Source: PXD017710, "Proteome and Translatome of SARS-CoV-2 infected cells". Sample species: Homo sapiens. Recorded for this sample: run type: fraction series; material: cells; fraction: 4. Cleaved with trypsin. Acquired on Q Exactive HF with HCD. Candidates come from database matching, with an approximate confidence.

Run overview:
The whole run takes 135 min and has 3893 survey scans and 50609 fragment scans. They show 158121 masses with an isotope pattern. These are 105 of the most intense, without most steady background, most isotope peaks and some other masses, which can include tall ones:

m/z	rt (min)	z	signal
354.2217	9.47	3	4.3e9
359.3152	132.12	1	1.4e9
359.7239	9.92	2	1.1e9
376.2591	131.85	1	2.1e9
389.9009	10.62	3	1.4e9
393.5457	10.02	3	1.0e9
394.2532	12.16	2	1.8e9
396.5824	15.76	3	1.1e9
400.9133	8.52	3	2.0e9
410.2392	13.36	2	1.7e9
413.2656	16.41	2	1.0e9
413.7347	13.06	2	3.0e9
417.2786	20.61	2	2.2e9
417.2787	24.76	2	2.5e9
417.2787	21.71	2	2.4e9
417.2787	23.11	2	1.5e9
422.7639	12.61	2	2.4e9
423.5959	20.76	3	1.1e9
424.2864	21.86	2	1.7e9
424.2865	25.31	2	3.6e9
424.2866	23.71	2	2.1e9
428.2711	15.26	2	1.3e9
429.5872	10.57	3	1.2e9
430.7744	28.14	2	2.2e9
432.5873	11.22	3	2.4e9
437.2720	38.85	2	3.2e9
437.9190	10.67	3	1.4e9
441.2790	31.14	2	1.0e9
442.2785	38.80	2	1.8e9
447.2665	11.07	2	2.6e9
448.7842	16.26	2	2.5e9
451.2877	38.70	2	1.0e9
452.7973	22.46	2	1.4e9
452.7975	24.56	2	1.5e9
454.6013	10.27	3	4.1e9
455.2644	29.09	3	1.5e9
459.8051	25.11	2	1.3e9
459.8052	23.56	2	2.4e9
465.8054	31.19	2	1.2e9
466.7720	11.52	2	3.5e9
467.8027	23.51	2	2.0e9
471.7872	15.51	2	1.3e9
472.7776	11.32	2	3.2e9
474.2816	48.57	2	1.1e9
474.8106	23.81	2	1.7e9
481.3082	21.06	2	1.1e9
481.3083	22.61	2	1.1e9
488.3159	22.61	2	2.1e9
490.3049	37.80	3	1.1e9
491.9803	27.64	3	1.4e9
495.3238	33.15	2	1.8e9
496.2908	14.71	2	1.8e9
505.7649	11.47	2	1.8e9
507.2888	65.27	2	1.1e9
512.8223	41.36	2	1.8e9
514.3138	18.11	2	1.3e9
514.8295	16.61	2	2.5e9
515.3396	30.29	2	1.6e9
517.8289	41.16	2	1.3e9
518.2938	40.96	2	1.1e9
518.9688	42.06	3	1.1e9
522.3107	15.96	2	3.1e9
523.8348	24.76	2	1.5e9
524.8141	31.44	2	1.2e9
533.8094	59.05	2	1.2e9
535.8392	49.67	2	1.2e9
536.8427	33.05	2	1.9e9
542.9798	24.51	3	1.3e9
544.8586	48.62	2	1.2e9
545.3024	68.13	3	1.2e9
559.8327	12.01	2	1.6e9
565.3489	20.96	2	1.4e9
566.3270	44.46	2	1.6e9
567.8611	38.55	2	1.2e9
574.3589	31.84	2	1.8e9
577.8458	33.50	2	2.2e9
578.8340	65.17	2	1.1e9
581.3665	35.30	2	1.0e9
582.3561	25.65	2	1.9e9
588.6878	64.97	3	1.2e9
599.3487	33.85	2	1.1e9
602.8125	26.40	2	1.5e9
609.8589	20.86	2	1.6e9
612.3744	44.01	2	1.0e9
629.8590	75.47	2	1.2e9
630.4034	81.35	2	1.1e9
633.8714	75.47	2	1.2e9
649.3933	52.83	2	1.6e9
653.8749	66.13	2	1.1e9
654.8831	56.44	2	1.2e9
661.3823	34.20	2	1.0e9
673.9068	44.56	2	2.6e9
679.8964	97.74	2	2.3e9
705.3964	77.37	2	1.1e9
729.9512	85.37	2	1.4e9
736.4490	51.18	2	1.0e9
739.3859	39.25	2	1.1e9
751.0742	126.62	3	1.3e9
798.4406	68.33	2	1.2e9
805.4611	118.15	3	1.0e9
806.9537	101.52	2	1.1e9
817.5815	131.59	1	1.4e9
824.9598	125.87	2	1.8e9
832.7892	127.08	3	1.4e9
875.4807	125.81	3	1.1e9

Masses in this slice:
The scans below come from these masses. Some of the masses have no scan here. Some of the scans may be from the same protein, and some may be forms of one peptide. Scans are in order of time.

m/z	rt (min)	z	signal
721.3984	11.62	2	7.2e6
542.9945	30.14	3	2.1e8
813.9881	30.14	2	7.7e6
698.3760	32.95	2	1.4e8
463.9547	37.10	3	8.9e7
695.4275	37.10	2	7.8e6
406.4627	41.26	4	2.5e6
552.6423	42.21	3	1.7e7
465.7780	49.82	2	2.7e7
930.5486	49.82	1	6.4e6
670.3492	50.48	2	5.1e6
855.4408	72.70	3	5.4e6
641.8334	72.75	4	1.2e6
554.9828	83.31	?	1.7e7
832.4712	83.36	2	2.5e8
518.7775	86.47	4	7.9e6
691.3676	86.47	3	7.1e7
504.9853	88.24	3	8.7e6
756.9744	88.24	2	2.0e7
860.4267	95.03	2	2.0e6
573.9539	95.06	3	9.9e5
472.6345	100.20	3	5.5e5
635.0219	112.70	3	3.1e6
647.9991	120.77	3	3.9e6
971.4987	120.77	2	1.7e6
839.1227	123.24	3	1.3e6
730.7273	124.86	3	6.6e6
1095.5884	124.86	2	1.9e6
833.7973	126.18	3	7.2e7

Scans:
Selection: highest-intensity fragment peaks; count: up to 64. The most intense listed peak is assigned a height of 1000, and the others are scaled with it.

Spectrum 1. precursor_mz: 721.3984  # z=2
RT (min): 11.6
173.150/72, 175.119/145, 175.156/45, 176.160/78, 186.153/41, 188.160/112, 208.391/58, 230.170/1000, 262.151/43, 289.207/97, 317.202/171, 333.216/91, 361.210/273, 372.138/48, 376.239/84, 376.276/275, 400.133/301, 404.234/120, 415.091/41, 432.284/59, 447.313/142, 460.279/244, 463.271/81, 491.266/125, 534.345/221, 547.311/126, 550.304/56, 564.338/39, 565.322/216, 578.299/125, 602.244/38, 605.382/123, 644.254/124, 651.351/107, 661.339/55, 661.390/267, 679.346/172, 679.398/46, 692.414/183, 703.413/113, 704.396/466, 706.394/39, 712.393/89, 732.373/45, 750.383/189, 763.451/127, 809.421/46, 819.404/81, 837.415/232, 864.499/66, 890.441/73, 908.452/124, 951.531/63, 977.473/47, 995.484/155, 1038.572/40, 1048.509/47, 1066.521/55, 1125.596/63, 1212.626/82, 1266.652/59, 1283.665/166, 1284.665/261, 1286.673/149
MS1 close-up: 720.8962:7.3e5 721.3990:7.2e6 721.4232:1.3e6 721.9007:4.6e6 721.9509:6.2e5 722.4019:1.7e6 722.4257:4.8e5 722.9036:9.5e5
What it could be:
#1 (tmt)-SSSSTASASAK(tmt), confident, 99%
Source protein: Hydroxyacyl-coenzyme A dehydrogenase, mitochondrial (HADH, Q16836)
Peak assignments: y1 376.276, y2 447.313, y3 534.345, y4 605.382, y5 692.414, y6 763.451, y7 864.499, y8 951.531, y9 1038.572, y10 1125.596, b1 317.202, b2 404.234, b3 491.266, b4 578.299, b5 679.346, b6 750.383, b7 837.415, b8 908.452, b9 995.484, b10 1066.521, b5-18 661.339, b6-18 732.373, b7-18 819.404, b8-18 890.441, b9-18 977.473, b10-18 1048.509, a1 289.207, a2 376.239, a3 463.271, a4 550.304, a5 651.351, a7 809.421, prec-18^2 712.393, intact tag 230.170

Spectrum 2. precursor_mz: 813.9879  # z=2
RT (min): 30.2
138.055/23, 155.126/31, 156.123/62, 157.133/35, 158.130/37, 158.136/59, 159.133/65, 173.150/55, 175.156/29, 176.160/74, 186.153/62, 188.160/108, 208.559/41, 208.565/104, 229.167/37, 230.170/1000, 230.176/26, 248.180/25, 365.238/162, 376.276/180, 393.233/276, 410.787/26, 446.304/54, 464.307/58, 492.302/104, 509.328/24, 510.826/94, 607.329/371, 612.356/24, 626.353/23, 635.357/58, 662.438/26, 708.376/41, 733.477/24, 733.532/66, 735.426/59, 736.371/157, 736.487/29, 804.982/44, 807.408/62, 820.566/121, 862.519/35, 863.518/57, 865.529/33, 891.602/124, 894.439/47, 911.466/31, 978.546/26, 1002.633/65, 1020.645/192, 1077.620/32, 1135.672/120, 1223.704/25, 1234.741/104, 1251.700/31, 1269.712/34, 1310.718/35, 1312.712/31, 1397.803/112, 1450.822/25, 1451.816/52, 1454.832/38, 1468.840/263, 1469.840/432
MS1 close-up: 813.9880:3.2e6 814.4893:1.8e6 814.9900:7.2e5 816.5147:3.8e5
What it could be:
#1 (tmt)-YVDEASK(tmt)K(tmt), confident, 99%
Source protein: Small ribosomal subunit protein uS9 (RPS16, P62249)
Peak assignments: y1 376.276, y2 733.532, y3 820.566, y4 891.602, y4^2 446.304, y5 1020.645, y5^2 510.826, y6 1135.672, y7 1234.741, b1 393.233, b2 492.302, b3 607.329, b4 736.371, b5 807.408, b6 894.439, b7 1251.700, b7^2 626.353, y5-18 1002.633, a1 365.238, a2 464.307, a4 708.376, a7 1223.704, prec-18^2 804.982, intact tag 230.170

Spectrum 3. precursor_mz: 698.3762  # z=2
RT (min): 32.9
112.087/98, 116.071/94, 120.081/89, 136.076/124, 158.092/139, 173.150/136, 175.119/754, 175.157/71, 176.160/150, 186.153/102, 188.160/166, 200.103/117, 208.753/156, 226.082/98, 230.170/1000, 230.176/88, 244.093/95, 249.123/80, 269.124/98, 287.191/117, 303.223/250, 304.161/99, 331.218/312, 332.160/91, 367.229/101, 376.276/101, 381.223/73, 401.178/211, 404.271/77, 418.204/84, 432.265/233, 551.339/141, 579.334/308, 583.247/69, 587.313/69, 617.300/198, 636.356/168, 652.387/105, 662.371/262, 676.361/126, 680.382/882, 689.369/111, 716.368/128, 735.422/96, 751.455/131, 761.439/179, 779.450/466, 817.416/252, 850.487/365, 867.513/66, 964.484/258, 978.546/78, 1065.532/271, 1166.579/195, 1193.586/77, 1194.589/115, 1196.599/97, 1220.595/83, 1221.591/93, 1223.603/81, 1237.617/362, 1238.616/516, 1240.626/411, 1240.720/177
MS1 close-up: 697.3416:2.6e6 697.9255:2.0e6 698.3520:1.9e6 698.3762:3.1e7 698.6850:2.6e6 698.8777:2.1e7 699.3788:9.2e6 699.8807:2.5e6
What it could be:
#1 (tmt)-TTFTVAQNER, confident, 99%
Source protein: Sulfotransferase 1A3 (SULT1A3, P0DMM9) (or a close relative)
Peak assignments: y1 175.119, y2 304.161, y3 418.204, y5 617.300, y6 716.368, y7 817.416, y8 964.484, y9 1065.532, b1 331.218, b2 432.265, b3 579.334, b4 680.382, b5 779.450, b6 850.487, b7 978.546, y1-17 158.092, y3-17 401.178, b4-18 662.371, b5-18 761.439, a1 303.223, a2 404.271, a3 551.339, a4 652.387, a5 751.455, prec-18^2 689.369, internal-AQ 200.103, internal-NE-18 226.082, internal-NE 244.093, internal-TF 249.123, imm R-17 112.087, imm F 120.081, intact tag 230.170

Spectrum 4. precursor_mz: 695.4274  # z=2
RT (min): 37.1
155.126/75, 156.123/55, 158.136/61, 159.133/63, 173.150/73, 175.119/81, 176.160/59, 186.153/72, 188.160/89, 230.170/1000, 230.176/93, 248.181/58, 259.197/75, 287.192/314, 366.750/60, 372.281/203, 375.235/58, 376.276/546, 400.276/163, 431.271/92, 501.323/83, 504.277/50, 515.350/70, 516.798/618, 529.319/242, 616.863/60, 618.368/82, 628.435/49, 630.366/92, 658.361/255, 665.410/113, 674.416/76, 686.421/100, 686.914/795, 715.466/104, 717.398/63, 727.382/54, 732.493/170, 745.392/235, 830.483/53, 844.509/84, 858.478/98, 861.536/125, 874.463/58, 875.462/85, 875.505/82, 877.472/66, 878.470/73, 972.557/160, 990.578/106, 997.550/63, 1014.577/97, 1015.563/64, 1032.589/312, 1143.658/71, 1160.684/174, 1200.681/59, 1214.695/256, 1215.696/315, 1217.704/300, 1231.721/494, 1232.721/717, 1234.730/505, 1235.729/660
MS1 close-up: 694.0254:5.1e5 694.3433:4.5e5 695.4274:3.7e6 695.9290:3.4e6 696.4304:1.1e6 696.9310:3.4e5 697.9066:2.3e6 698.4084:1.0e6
What it could be:
#1 (tmt)-GIEESLRK(tmt), confident, 99%
Source protein: Hydroxyacyl-coenzyme A dehydrogenase, mitochondrial (HADH, Q16836)
Peak assignments: y1 376.276, y4 732.493, y4^2 366.750, y5 861.536, y5^2 431.271, y6 990.578, b1 287.192, b2 400.276, b3 529.319, b4 658.361, b5 745.392, b6 858.478, b7 1014.577, y2-17 515.350, y3-17 628.435, y4-17 715.466, y5-17 844.509, b5-18 727.382, b7-17 997.550, a1 259.197, a2 372.281, a3 501.323, a4 630.366, a5 717.398, a6 830.483, prec-18^2 686.421, prec-17^2 686.914, intact tag 230.170

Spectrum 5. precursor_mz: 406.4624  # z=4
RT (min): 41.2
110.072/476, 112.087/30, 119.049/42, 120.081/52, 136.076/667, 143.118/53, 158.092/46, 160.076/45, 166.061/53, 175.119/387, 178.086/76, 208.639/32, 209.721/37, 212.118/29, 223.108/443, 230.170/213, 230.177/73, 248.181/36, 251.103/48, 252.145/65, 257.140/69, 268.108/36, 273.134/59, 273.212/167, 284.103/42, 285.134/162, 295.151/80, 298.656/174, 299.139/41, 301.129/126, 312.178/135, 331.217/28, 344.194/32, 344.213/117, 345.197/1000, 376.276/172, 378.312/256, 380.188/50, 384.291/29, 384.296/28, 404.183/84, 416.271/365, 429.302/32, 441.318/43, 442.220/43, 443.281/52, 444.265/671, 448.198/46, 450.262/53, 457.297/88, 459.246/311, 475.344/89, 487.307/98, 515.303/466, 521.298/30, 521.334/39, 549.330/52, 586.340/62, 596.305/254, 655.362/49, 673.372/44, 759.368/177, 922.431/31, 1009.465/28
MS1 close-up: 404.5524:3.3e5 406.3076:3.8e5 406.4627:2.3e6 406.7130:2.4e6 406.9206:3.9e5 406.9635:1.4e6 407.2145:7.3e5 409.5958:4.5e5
What it could be:
#1 (tmt)-DVAVSYYHFHR, confident, 99%
Source protein: Sulfotransferase 1A3 (SULT1A3, P0DMM9)
Peak assignments: y1 175.119, y2 312.178, y3 459.246, y4 596.305, y4^2 298.656, y5 759.368, y5^2 380.188, y6 922.431, y7 1009.465, b1 345.197, b2 444.265, b3 515.303, y1-17 158.092, y2-17 295.151, y3-17 442.220, a2 416.271, a3 487.307, internal-SY-28 223.108, internal-SY 251.103, internal-HF-28 257.140, internal-YH-28 273.134, internal-HF 285.134, internal-YH 301.129, internal-YHF 448.198, imm H 110.072, imm R-17 112.087, imm F 120.081, imm Y 136.076, intact tag 230.170

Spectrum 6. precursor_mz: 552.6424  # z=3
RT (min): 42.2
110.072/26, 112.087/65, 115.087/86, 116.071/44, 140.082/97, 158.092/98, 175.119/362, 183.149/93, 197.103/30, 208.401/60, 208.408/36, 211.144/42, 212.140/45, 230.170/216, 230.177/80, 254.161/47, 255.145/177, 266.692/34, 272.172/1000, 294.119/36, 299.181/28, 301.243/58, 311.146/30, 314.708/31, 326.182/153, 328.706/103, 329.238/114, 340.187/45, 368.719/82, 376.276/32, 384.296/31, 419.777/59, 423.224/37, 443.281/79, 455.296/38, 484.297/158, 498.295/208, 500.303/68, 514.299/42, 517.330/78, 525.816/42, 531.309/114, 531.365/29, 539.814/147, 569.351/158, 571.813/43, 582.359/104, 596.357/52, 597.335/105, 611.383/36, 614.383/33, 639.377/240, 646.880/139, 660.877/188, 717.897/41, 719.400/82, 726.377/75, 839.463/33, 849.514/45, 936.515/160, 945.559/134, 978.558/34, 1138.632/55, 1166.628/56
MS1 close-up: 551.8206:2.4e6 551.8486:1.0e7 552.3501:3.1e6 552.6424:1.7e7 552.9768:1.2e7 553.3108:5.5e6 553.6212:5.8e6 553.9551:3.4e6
What it could be:
#1 (tmt)-VNGRPLEM(ox)IEPR, confident, 99%
Source protein: Small ribosomal subunit protein uS9 (RPS16, P62249)
Peak assignments: y1 175.119, y2 272.172, y4 514.299, b1 329.238, b2 443.281, b3 500.303, b4^2 328.706, b7^2 498.295, b8^2 571.813, y1-17 158.092, y2-18 254.161, y2-17 255.145, y5-64 597.335, y6-64 726.377, y7-64 839.463, y8-64 936.515, b4-17 639.377, b5-17^2 368.719, b6-17 849.514, b7-17 978.558, a1 301.243, prec-64^3 531.309, internal-PL-28 183.149, internal-PL 211.144, internal-PLE 340.187, imm R-17 112.087, intact tag 230.170

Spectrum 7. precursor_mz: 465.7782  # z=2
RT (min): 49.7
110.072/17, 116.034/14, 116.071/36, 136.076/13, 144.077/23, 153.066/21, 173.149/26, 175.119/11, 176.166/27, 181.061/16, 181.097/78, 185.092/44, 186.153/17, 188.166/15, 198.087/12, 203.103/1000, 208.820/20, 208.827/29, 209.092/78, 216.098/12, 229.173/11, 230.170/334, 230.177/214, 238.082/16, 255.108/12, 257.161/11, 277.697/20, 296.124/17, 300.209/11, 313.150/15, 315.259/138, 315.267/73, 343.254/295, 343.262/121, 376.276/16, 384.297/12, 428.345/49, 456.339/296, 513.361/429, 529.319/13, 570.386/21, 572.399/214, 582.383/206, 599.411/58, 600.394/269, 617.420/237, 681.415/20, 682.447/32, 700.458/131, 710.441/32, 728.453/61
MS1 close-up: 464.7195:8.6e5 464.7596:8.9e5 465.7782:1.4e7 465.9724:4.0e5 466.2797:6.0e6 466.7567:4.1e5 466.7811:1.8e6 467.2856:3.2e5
What it could be:
#1 (tmt)-LLGSQPS, confident, 98%
Source protein: Ubiquilin-2 (UBQLN2, Q9UHD9) (or a close relative)
Peak assignments: y2 203.103, b1 343.254, b2 456.339, b3 513.361, b4 600.394, b5 728.453, y2-18 185.092, y3-18 313.150, b4-18 582.383, b5-18 710.441, a1 315.259, a2 428.345, a4 572.399, a5 700.458, internal-SQ-18 198.087, internal-SQ 216.098, intact tag 230.170

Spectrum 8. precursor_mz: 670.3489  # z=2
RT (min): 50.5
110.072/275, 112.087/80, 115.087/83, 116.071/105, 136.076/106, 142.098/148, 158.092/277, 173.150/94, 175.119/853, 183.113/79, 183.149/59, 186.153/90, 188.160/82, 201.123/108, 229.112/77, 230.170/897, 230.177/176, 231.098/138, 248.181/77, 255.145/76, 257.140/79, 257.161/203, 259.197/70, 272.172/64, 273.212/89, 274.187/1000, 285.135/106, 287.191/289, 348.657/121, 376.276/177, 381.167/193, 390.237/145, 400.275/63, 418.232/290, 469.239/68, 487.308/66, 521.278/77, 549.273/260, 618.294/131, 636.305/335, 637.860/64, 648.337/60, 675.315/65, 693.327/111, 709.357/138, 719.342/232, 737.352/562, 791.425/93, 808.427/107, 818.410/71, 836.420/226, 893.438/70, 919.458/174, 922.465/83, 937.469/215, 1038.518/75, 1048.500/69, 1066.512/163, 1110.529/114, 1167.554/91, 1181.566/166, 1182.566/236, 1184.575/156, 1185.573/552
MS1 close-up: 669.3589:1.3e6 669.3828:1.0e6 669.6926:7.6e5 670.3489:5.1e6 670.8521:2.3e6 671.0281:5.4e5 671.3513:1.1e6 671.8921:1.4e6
What it could be:
#1 (tmt)-GMMSTVTEVR, confident, 99%
Source protein: Proteasome adapter and scaffold protein ECM29 (ECPAS, Q5VYK3)
Peak assignments: y1 175.119, y2 274.187, y7 791.425, y8 922.465, b1 287.191, b2 418.232, b3 549.273, b4 636.305, b5 737.352, b6 836.420, b7 937.469, b8 1066.512, y1-17 158.092, y2-17 257.161, b4-18 618.294, b5-18 719.342, b6-18 818.410, b7-18 919.458, b8-18 1048.500, a1 259.197, a2 390.237, a3 521.278, a5 709.357, a6 808.427, a8 1038.518, internal-TV-18 183.113, internal-TV 201.123, internal-TE 231.098, imm R-17 112.087, intact tag 230.170

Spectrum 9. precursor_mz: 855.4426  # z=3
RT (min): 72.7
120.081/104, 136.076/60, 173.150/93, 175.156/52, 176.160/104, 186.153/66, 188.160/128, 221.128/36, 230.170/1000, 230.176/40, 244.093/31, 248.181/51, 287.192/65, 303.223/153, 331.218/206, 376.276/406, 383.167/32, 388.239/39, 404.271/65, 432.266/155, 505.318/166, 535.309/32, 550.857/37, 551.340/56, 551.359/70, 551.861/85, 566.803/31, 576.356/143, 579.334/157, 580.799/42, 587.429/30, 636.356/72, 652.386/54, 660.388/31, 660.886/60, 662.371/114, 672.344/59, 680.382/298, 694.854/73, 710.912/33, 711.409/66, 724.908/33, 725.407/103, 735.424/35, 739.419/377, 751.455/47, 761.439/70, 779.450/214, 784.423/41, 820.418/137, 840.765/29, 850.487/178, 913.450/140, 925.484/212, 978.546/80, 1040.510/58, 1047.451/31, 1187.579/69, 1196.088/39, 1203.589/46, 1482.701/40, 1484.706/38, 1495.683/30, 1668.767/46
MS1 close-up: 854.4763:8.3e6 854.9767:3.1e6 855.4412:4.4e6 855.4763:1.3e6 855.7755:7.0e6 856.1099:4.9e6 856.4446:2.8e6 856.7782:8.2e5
Compared with scan 3, the neutral mass is about 1168.57 Da heavier. Shared peaks include scan 3's b1, b2, b3, b4, b5, b6 and b7.
What it could be:
#1 (tmt)-TTFTVAQNERFDADYAEK(tmt), confident, 99%
Source protein: Sulfotransferase 1A3 (SULT1A3, P0DMM9) (or a close relative)
Peak assignments: y1 376.276, y2 505.318, y3 576.356, y4 739.419, y6 925.484, y7 1040.510, y8 1187.579, y9^2 672.344, b1 331.218, b2 432.266, b3 579.334, b4 680.382, b5 779.450, b6 850.487, b7 978.546, b12^2 820.418, b14^2 913.450, b4-18 662.371, b5-18 761.439, a1 303.223, a2 404.271, a3 551.340, a4 652.386, a5 751.455, internal-NE 244.093, imm F 120.081, imm Y 136.076, intact tag 230.170

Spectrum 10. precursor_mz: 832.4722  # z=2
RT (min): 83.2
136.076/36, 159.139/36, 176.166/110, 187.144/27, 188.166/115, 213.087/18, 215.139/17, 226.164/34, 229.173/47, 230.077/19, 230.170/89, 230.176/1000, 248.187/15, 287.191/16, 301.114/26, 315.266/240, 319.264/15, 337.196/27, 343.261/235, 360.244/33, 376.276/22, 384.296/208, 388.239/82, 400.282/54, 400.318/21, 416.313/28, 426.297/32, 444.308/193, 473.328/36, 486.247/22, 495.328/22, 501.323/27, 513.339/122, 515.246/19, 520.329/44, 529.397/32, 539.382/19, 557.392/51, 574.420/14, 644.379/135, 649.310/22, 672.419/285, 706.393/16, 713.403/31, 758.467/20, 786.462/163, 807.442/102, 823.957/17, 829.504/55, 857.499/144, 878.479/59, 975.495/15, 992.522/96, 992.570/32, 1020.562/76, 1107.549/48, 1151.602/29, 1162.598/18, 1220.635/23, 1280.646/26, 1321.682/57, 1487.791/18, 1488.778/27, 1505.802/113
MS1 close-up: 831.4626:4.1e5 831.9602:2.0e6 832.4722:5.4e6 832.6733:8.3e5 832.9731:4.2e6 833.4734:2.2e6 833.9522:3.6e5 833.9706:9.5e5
What it could be: not identified

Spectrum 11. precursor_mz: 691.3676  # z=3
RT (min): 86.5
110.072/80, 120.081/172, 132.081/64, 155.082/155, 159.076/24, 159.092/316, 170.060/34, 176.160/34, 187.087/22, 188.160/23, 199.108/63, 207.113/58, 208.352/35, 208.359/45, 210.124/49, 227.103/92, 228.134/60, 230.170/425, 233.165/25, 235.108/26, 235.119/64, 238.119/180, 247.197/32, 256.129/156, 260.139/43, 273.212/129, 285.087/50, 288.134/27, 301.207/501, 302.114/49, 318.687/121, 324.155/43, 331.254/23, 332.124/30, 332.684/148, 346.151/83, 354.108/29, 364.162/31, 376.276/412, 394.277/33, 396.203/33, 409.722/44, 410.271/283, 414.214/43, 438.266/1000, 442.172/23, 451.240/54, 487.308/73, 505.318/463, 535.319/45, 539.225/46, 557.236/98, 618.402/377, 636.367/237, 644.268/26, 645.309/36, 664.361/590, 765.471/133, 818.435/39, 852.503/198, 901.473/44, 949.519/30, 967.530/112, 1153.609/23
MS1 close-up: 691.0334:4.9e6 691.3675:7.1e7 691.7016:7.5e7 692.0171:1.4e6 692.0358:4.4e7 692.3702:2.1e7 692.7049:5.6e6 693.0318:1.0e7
What it could be:
#1 (tmt)-AHPEPGTWDSFLEK(tmt), confident, 99%
Source protein: Sulfotransferase 1A3 (SULT1A3, P0DMM9)
Peak assignments: y1 376.276, y2 505.318, y3 618.402, y4 765.471, y5 852.503, y6 967.530, y7 1153.609, b1 301.207, b2 438.266, b3 535.319, b4 664.361, b4^2 332.684, b6 818.435, b6^2 409.722, y2-18 487.308, y6-18 949.519, b7-18 901.473, b7-18^2 451.240, b10-18^2 645.309, a1 273.212, a2 410.271, a4 636.367, internal-PG 155.082, internal-GT 159.076, internal-PE-28 199.108, internal-SF-28 207.113, internal-PE 227.103, internal-SF 235.108, internal-HP 235.119, internal-PGT-18 238.119, internal-PGT 256.129, internal-TW-28 260.139, internal-TW 288.134, internal-WD 302.114, internal-PEP 324.155, internal-HPE-18 346.151, internal-HPE 364.162, internal-PGTWD 557.236, internal-PGTWDS 644.268, imm H 110.072, imm F 120.081, imm W 159.092, intact tag 230.170

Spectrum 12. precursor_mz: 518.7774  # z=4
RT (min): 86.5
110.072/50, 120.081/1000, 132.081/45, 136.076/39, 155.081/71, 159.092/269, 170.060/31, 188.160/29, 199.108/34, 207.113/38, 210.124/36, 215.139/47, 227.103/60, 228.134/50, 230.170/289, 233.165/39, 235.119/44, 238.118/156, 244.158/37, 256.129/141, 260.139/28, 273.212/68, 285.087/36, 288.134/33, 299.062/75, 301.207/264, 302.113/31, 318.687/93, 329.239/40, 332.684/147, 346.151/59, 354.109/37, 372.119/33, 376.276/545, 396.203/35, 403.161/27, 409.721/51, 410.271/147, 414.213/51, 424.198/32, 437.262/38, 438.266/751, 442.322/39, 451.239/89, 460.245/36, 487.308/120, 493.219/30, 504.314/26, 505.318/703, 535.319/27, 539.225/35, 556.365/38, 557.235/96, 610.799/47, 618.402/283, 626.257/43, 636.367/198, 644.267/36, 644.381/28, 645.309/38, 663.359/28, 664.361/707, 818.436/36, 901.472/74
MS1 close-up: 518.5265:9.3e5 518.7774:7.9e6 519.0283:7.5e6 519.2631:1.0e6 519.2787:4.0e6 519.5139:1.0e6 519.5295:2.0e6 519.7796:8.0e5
The same neutral mass as scan 11, at another charge and at about the same time. Shared peaks include scan 11's b3, b4, b4^2, b6, b6^2, y1, y2 and y3.
What it could be:
#1 (tmt)-AHPEPGTWDSFLEK(tmt), confident, 99%
Source protein: Sulfotransferase 1A3 (SULT1A3, P0DMM9)
Peak assignments: y1 376.276, y2 505.318, y3 618.402, b1 301.207, b2 438.266, b3 535.319, b4 664.361, b4^2 332.684, b6 818.436, b6^2 409.721, b7^2 460.245, b9^2 610.799, y2-18 487.308, y2-18^2 244.158, b7-18 901.472, b7-18^2 451.239, b10-18^2 645.309, a1 273.212, a2 410.271, a4 636.367, internal-PG 155.081, internal-PE-28 199.108, internal-PE 227.103, internal-HP 235.119, internal-PGT-18 238.118, internal-PGT 256.129, internal-TW-28 260.139, internal-TW 288.134, internal-WD 302.113, internal-TWD 403.161, internal-PGTWD 557.235, internal-PGTWDS 644.267, imm H 110.072, imm F 120.081, imm W 159.092, intact tag 230.170

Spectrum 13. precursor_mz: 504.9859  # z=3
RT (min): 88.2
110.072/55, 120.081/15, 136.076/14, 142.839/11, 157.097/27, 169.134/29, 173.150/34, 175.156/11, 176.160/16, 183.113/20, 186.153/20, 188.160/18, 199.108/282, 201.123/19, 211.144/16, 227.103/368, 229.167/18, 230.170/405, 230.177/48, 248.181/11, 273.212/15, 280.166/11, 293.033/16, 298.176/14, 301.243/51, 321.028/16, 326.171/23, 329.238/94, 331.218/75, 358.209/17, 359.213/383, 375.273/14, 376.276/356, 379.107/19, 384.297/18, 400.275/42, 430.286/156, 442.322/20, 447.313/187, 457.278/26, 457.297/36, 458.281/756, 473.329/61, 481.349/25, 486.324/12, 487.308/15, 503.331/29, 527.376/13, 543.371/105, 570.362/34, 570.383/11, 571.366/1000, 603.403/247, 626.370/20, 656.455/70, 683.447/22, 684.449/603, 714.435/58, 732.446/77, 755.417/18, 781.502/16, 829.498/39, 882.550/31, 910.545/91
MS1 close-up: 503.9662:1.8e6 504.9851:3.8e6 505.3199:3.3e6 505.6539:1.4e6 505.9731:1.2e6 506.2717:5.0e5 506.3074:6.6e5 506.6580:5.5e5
What it could be:
#1 (tmt)-EVLLPEVGAK(tmt), confident, 99%
Source protein: Mannosyl-oligosaccharide glucosidase (MOGS, Q13724)
Peak assignments: y1 376.276, y2 447.313, y4 603.403, y5 732.446, y6 829.498, b1 359.213, b2 458.281, b3 571.366, b4 684.449, b5 781.502, b6 910.545, y3-18 486.324, y3-17 487.308, y5-18 714.435, y5-17^2 358.209, a1 331.218, a2 430.286, a3 543.371, a4 656.455, a6 882.550, internal-VG 157.097, internal-PE-28 199.108, internal-LP 211.144, internal-PE 227.103, internal-PEV 326.171, intact tag 230.170

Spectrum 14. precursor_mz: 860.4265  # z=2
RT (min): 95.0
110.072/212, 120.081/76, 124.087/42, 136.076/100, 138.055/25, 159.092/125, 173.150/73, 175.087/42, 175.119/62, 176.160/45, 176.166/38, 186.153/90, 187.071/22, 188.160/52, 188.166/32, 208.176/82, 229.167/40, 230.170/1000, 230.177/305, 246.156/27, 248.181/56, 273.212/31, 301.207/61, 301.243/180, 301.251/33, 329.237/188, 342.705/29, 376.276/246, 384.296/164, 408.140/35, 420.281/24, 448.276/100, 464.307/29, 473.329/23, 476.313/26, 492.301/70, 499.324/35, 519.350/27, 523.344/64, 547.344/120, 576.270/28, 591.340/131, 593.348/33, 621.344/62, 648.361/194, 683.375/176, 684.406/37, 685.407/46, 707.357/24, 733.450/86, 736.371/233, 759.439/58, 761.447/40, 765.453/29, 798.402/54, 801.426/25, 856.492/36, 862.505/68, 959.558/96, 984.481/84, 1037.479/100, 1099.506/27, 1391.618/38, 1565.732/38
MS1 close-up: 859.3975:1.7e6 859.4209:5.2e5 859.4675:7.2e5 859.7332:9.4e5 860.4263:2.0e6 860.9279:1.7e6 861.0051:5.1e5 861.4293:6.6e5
What it could be:
#1 (tmt)-VYEDWDC(cam)FK(tmt), confident, 99%
Source protein: Mini-chromosome maintenance complex-binding protein (MCMBP, Q9BTE3)
Peak assignments: y1 376.276, y2 523.344, y3 683.375, y4 798.402, y5 984.481, y6 1099.506, y8 1391.618, b1 329.237, b2 492.301, b3 621.344, b4 736.371, b6 1037.479, a1 301.243, a2 464.307, a3 593.348, internal-YED 408.140, imm F 120.081, imm Y 136.076, imm W 159.092, intact tag 230.170

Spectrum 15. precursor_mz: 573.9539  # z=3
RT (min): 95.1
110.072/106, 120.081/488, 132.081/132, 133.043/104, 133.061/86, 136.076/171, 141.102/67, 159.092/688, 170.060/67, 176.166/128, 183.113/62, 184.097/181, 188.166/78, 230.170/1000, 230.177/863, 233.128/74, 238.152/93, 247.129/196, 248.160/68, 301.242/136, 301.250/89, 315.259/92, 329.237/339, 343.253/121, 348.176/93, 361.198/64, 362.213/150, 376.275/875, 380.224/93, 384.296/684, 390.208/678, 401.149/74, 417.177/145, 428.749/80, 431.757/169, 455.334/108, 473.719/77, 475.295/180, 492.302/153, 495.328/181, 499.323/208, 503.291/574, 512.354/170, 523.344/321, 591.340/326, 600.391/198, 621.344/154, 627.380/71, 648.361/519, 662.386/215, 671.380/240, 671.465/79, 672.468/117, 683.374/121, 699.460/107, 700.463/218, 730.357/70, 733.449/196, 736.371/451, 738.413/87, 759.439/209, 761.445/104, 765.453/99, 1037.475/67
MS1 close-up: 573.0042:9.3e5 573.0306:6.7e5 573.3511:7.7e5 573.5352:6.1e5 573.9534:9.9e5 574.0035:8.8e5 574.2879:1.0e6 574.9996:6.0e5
Same neutral mass as scan 14, at another charge and at about the same time. Recurring here: that scan's b1, b2, b3, b4, b6, y1, y2 and y3.
What it could be:
#1 (tmt)-VYEDWDC(cam)FK(tmt), confident, 99%
Source protein: Mini-chromosome maintenance complex-binding protein (MCMBP, Q9BTE3)
Peak assignments: y1 376.275, y2 523.344, y3 683.374, b1 329.237, b2 492.302, b3 621.344, b4 736.371, b6 1037.475, a1 301.242, imm F 120.081, imm C(cam) 133.043, imm Y 136.076, imm W 159.092, intact tag 230.170

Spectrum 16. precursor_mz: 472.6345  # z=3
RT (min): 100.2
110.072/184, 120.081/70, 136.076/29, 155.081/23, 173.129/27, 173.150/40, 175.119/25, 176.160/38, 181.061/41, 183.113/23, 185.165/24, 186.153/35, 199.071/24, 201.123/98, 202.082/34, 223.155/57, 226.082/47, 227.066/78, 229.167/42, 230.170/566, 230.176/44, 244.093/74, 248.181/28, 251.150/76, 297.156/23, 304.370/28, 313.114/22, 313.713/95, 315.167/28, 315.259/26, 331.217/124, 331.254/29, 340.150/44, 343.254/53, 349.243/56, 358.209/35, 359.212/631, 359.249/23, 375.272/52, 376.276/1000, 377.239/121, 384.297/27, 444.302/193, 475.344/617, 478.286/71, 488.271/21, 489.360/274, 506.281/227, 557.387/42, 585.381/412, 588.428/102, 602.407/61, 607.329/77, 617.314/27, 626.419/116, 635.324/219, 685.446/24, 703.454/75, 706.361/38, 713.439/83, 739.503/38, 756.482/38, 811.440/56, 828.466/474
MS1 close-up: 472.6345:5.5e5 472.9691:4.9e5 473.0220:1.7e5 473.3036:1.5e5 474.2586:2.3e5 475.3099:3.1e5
What it could be:
#1 (tmt)-EILQDLVK(tmt), confident, 99%
Source protein: Proteasome adapter and scaffold protein ECM29 (ECPAS, Q5VYK3)
Peak assignments: y1 376.276, y2 475.344, y3 588.428, y4 703.454, b1 359.212, b3 585.381, b4 713.439, b5 828.466, y1-17 359.249, y4-18 685.446, b5-17 811.440, a1 331.217, a2 444.302, a3 557.387, internal-QD 244.093, intact tag 230.170
Probable second peptide in the scan: (tmt)-FEEAENSLLHLK(tmt) (4+, m/z 472.77): y2 489.360, b2 506.281, y3 626.419, b3 635.324, b4 706.361, y4 739.503

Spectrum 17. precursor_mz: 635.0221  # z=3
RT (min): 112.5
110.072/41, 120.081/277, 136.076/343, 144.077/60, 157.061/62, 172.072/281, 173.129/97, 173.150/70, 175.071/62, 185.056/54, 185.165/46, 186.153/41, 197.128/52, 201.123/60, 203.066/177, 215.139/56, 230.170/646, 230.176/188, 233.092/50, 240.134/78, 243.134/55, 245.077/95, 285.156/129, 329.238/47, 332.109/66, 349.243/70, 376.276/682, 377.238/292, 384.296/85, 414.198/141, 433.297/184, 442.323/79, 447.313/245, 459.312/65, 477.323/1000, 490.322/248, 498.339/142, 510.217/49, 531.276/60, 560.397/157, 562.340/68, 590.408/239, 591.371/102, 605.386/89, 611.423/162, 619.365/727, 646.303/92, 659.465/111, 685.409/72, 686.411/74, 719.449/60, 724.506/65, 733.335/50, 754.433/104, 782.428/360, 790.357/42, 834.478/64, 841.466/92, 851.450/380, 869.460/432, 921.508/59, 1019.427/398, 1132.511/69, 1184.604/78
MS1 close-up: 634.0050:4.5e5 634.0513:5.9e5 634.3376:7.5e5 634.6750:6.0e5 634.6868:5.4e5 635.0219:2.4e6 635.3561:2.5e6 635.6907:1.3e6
What it could be:
#1 (tmt)-FLEYSISDEITK(tmt), confident, 99%
Source protein: Mini-chromosome maintenance complex-binding protein (MCMBP, Q9BTE3)
Peak assignments: y1 376.276, y2 477.323, y3 590.408, y4 719.449, y5 834.478, y6 921.508, b1 377.238, b2 490.322, b3 619.365, b4 782.428, b5 869.460, b8 1184.604, y2-18 459.312, b5-18 851.450, a1 349.243, a3 591.371, a4 754.433, a5 841.466, internal-SI-28 173.129, internal-SD-28 175.071, internal-SD-18 185.056, internal-IT-18 197.128, internal-SI 201.123, internal-SD 203.066, internal-IT 215.139, internal-LE 243.134, internal-DE 245.077, internal-SDE 332.109, imm F 120.081, imm Y 136.076, intact tag 230.170
Probable second peptide in the scan: (tmt)-WDDSGNDIIVLAK(tmt) (3+, m/z 635.36): y2 447.313, b2 531.276, y3 560.397, b3 646.303, y4 659.465, b4 733.335, b5 790.357, b7 1019.427, b8 1132.511

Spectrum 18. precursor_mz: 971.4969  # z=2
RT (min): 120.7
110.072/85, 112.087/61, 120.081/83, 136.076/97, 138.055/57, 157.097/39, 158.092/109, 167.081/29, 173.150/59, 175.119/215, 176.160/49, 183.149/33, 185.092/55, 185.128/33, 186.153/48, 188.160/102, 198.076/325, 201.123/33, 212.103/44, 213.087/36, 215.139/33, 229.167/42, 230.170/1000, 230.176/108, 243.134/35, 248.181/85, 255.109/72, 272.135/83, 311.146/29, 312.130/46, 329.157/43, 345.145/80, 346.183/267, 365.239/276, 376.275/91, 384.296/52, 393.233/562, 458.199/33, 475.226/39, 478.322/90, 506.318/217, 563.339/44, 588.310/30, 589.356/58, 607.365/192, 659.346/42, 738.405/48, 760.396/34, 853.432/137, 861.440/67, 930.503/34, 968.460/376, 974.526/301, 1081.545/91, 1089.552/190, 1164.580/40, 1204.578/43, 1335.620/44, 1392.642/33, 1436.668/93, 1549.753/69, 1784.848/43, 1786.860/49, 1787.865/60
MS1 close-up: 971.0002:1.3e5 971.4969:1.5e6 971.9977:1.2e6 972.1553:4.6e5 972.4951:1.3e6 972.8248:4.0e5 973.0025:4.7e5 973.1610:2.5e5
What it could be:
#1 (tmt)-YLTMDDLTTALEGNR, confident, 99%
Source protein: Branched-chain-amino-acid aminotransferase, cytosolic (BCAT1, P54687)
Peak assignments: y1 175.119, y3 346.183, y4 475.226, y5 588.310, y6 659.346, y7 760.396, y8 861.440, y9 974.526, y10 1089.552, y11 1204.578, y12 1335.620, y13 1436.668, y14 1549.753, b1 393.233, b2 506.318, b3 607.365, b4 738.405, b5 853.432, b6 968.460, b7 1081.545, y1-17 158.092, y2-17 272.135, y3-17 329.157, y4-17 458.199, b3-18 589.356, b8-18 1164.580, a1 365.239, a2 478.322, internal-AL 185.128, internal-LT 215.139, internal-LE 243.134, imm R-17 112.087, imm Y 136.076, intact tag 230.170

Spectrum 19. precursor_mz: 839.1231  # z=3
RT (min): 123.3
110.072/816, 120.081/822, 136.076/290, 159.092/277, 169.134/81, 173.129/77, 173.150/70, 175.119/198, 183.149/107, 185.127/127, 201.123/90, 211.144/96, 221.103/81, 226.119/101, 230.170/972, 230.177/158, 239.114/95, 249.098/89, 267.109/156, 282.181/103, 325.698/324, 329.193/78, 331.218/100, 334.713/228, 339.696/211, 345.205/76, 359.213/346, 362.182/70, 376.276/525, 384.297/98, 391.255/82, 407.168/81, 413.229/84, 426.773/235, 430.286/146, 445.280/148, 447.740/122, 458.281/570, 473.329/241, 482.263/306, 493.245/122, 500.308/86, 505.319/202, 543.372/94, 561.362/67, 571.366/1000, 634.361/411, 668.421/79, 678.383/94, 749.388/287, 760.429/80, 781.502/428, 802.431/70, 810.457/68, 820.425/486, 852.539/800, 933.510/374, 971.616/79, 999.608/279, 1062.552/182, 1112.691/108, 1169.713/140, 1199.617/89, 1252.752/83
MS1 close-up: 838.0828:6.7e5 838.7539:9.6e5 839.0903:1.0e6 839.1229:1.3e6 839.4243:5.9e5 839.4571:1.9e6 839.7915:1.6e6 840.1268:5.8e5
What it could be:
#1 (tmt)-EVLPLAFLGM(ox)HEIADEEK(tmt), confident, 99%
Source protein: Proteasome adapter and scaffold protein ECM29 (ECPAS, Q5VYK3)
Peak assignments: y1 376.276, y2 505.319, y3 634.361, y4 749.388, y5 820.425, y6 933.510, y7 1062.552, y8 1199.617, b1 359.213, b2 458.281, b3 571.366, b4 668.421, b5 781.502, b6 852.539, b7 999.608, b8 1112.691, b9 1169.713, b10-64 1252.752, a1 331.218, a2 430.286, a3 543.372, a7 971.616, internal-LP-28 183.149, internal-LA 185.127, internal-LP 211.144, internal-HE-28 239.114, internal-HE-18 249.098, internal-HE 267.109, internal-PLA 282.181, internal-LAFL 445.280, imm H 110.072, imm F 120.081, intact tag 230.170

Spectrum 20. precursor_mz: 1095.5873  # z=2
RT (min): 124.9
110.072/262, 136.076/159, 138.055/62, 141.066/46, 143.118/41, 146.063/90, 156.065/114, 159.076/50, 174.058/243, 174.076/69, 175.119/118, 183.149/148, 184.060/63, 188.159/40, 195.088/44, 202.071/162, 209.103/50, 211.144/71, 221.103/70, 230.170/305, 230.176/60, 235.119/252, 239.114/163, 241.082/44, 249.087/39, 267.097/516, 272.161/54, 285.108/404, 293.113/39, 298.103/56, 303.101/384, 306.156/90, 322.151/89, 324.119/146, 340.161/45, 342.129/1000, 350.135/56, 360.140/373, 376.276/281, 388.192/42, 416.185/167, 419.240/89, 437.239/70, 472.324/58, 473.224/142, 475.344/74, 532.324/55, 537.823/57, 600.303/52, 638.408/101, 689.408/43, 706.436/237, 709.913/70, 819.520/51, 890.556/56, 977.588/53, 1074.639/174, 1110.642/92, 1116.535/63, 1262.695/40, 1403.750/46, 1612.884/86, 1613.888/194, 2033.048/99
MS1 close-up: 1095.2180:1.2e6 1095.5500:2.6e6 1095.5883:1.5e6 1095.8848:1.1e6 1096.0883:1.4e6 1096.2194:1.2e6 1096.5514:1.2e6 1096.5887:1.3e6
What it could be:
#1 (ac)-MELIQDTSRPPLEYVK(tmt), confident, 99%
Source protein: Sulfotransferase 1A3 (SULT1A3, P0DMM9) (or a close relative)
Peak assignments: y1 376.276, y2 475.344, y3 638.408, y6 977.588, y7 1074.639, y10^2 709.913, b1 174.058, b2 303.101, b3 416.185, b9 1116.535, a1 146.063, a3 388.192, internal-PPLE 437.239, internal-PPLEY 600.303, imm Y 136.076, intact tag 230.170

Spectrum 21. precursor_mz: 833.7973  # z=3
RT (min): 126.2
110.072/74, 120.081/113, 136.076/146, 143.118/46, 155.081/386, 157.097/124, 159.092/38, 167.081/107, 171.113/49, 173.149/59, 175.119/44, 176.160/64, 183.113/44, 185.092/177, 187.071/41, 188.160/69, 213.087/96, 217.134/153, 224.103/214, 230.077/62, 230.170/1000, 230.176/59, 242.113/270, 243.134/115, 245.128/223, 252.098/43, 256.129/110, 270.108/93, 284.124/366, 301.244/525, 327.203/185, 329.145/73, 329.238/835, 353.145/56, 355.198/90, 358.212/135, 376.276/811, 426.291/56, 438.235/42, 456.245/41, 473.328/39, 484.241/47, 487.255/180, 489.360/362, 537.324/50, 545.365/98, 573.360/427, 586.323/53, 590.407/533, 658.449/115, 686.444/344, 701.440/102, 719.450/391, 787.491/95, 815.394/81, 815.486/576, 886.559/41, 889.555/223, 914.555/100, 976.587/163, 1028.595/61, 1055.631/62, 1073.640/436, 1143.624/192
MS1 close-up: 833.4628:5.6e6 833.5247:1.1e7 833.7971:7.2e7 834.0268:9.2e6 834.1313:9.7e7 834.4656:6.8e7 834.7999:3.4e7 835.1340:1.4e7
What it could be:
#1 (tmt)-VPFLEVNDPGEPSGLETLK(tmt), confident, 99%
Source protein: Sulfotransferase 1A3 (SULT1A3, P0DMM9)
Peak assignments: y1 376.276, y2 489.360, y3 590.407, y4 719.450, y6 889.555, y7 976.587, y8 1073.640, y8^2 537.324, b1 329.238, b2 426.291, b3 573.360, b4 686.444, b5 815.486, b6 914.555, b7 1028.595, b8 1143.624, y4-18 701.440, y8-18 1055.631, a1 301.244, a3 545.365, a4 658.449, a5 787.491, a6 886.559, internal-GL-28 143.118, internal-PG 155.081, internal-PS-28 157.097, internal-PS-18 167.081, internal-GL 171.113, internal-PS 185.092, internal-GE 187.071, internal-DP 213.087, internal-PF-28 217.134, internal-PSG-18 224.103, internal-ND 230.077, internal-PSG 242.113, internal-LE 243.134, internal-PF 245.128, internal-DPG 270.108, internal-PGE 284.124, internal-VND 329.145, internal-PSGL 355.198, internal-PFL 358.212, internal-LEVN 456.245, internal-PSGLE 484.241, internal-PFLE 487.255, internal-PFLEV 586.323, imm F 120.081, intact tag 230.170

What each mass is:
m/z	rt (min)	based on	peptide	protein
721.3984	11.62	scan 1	(tmt)-SSSSTASASAK(tmt)	HADH
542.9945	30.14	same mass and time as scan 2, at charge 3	(tmt)-YVDEASK(tmt)K(tmt)	RPS16
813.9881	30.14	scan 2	(tmt)-YVDEASK(tmt)K(tmt)	RPS16
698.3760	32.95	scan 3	(tmt)-TTFTVAQNER	SULT1A3 (or a close relative)
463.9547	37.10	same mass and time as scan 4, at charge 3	(tmt)-GIEESLRK(tmt)	HADH
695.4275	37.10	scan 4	(tmt)-GIEESLRK(tmt)	HADH
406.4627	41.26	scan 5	(tmt)-DVAVSYYHFHR	SULT1A3
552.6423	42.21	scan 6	(tmt)-VNGRPLEM(ox)IEPR	RPS16
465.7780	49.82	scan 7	(tmt)-LLGSQPS	UBQLN2 (or a close relative)
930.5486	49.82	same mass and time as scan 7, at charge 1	(tmt)-LLGSQPS	UBQLN2 (or a close relative)
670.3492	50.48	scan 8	(tmt)-GMMSTVTEVR	ECPAS
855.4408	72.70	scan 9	(tmt)-TTFTVAQNERFDADYAEK(tmt)	SULT1A3 (or a close relative)
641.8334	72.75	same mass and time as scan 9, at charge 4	(tmt)-TTFTVAQNERFDADYAEK(tmt)	SULT1A3 (or a close relative)
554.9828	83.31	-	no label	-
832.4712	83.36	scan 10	no label	-
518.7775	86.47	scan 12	(tmt)-AHPEPGTWDSFLEK(tmt)	SULT1A3
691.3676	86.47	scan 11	(tmt)-AHPEPGTWDSFLEK(tmt)	SULT1A3
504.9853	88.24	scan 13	(tmt)-EVLLPEVGAK(tmt)	MOGS
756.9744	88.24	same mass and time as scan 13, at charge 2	(tmt)-EVLLPEVGAK(tmt)	MOGS
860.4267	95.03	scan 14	(tmt)-VYEDWDC(cam)FK(tmt)	MCMBP
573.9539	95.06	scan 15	(tmt)-VYEDWDC(cam)FK(tmt)	MCMBP
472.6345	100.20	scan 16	(tmt)-EILQDLVK(tmt)	ECPAS
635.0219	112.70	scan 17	(tmt)-FLEYSISDEITK(tmt)	MCMBP
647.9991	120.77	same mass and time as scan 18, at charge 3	(tmt)-YLTMDDLTTALEGNR	BCAT1
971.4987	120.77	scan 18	(tmt)-YLTMDDLTTALEGNR	BCAT1
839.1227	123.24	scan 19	(tmt)-EVLPLAFLGM(ox)HEIADEEK(tmt)	ECPAS
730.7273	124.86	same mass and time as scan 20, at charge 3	(ac)-MELIQDTSRPPLEYVK(tmt)	SULT1A3 (or a close relative)
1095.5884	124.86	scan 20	(ac)-MELIQDTSRPPLEYVK(tmt)	SULT1A3 (or a close relative)
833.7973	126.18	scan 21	(tmt)-VPFLEVNDPGEPSGLETLK(tmt)	SULT1A3

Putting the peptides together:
- Scans 1 and 4: 2 peptides of Hydroxyacyl-coenzyme A dehydrogenase, mitochondrial (HADH, Q16836). These scans cover residues 13-23 and 69-76 of its 314 residues.
- Scans 2 and 6: 2 peptides of Small ribosomal subunit protein uS9 (RPS16, P62249). These scans cover residues 34-45 and 99-106 of its 146 residues.
- Scans 3, 5, 9, 11, 12, 20 and 21: 6 peptides of Sulfotransferase 1A3 (SULT1A3, P0DMM9). These scans cover residues 1-16, 79-97, 134-144, 148-161 and 266-283 of its 295 residues. 3 of the peptides could also come from a close relative.
- Scans 8, 16 and 19: 3 peptides of Proteasome adapter and scaffold protein ECM29 (ECPAS, Q5VYK3). These scans cover residues 1162-1169, 1262-1271 and 1480-1497 of its 1845 residues.
- Scans 14, 15 and 17: 2 peptides of Mini-chromosome maintenance complex-binding protein (MCMBP, Q9BTE3). These scans cover residues 243-251 and 560-571 of its 642 residues.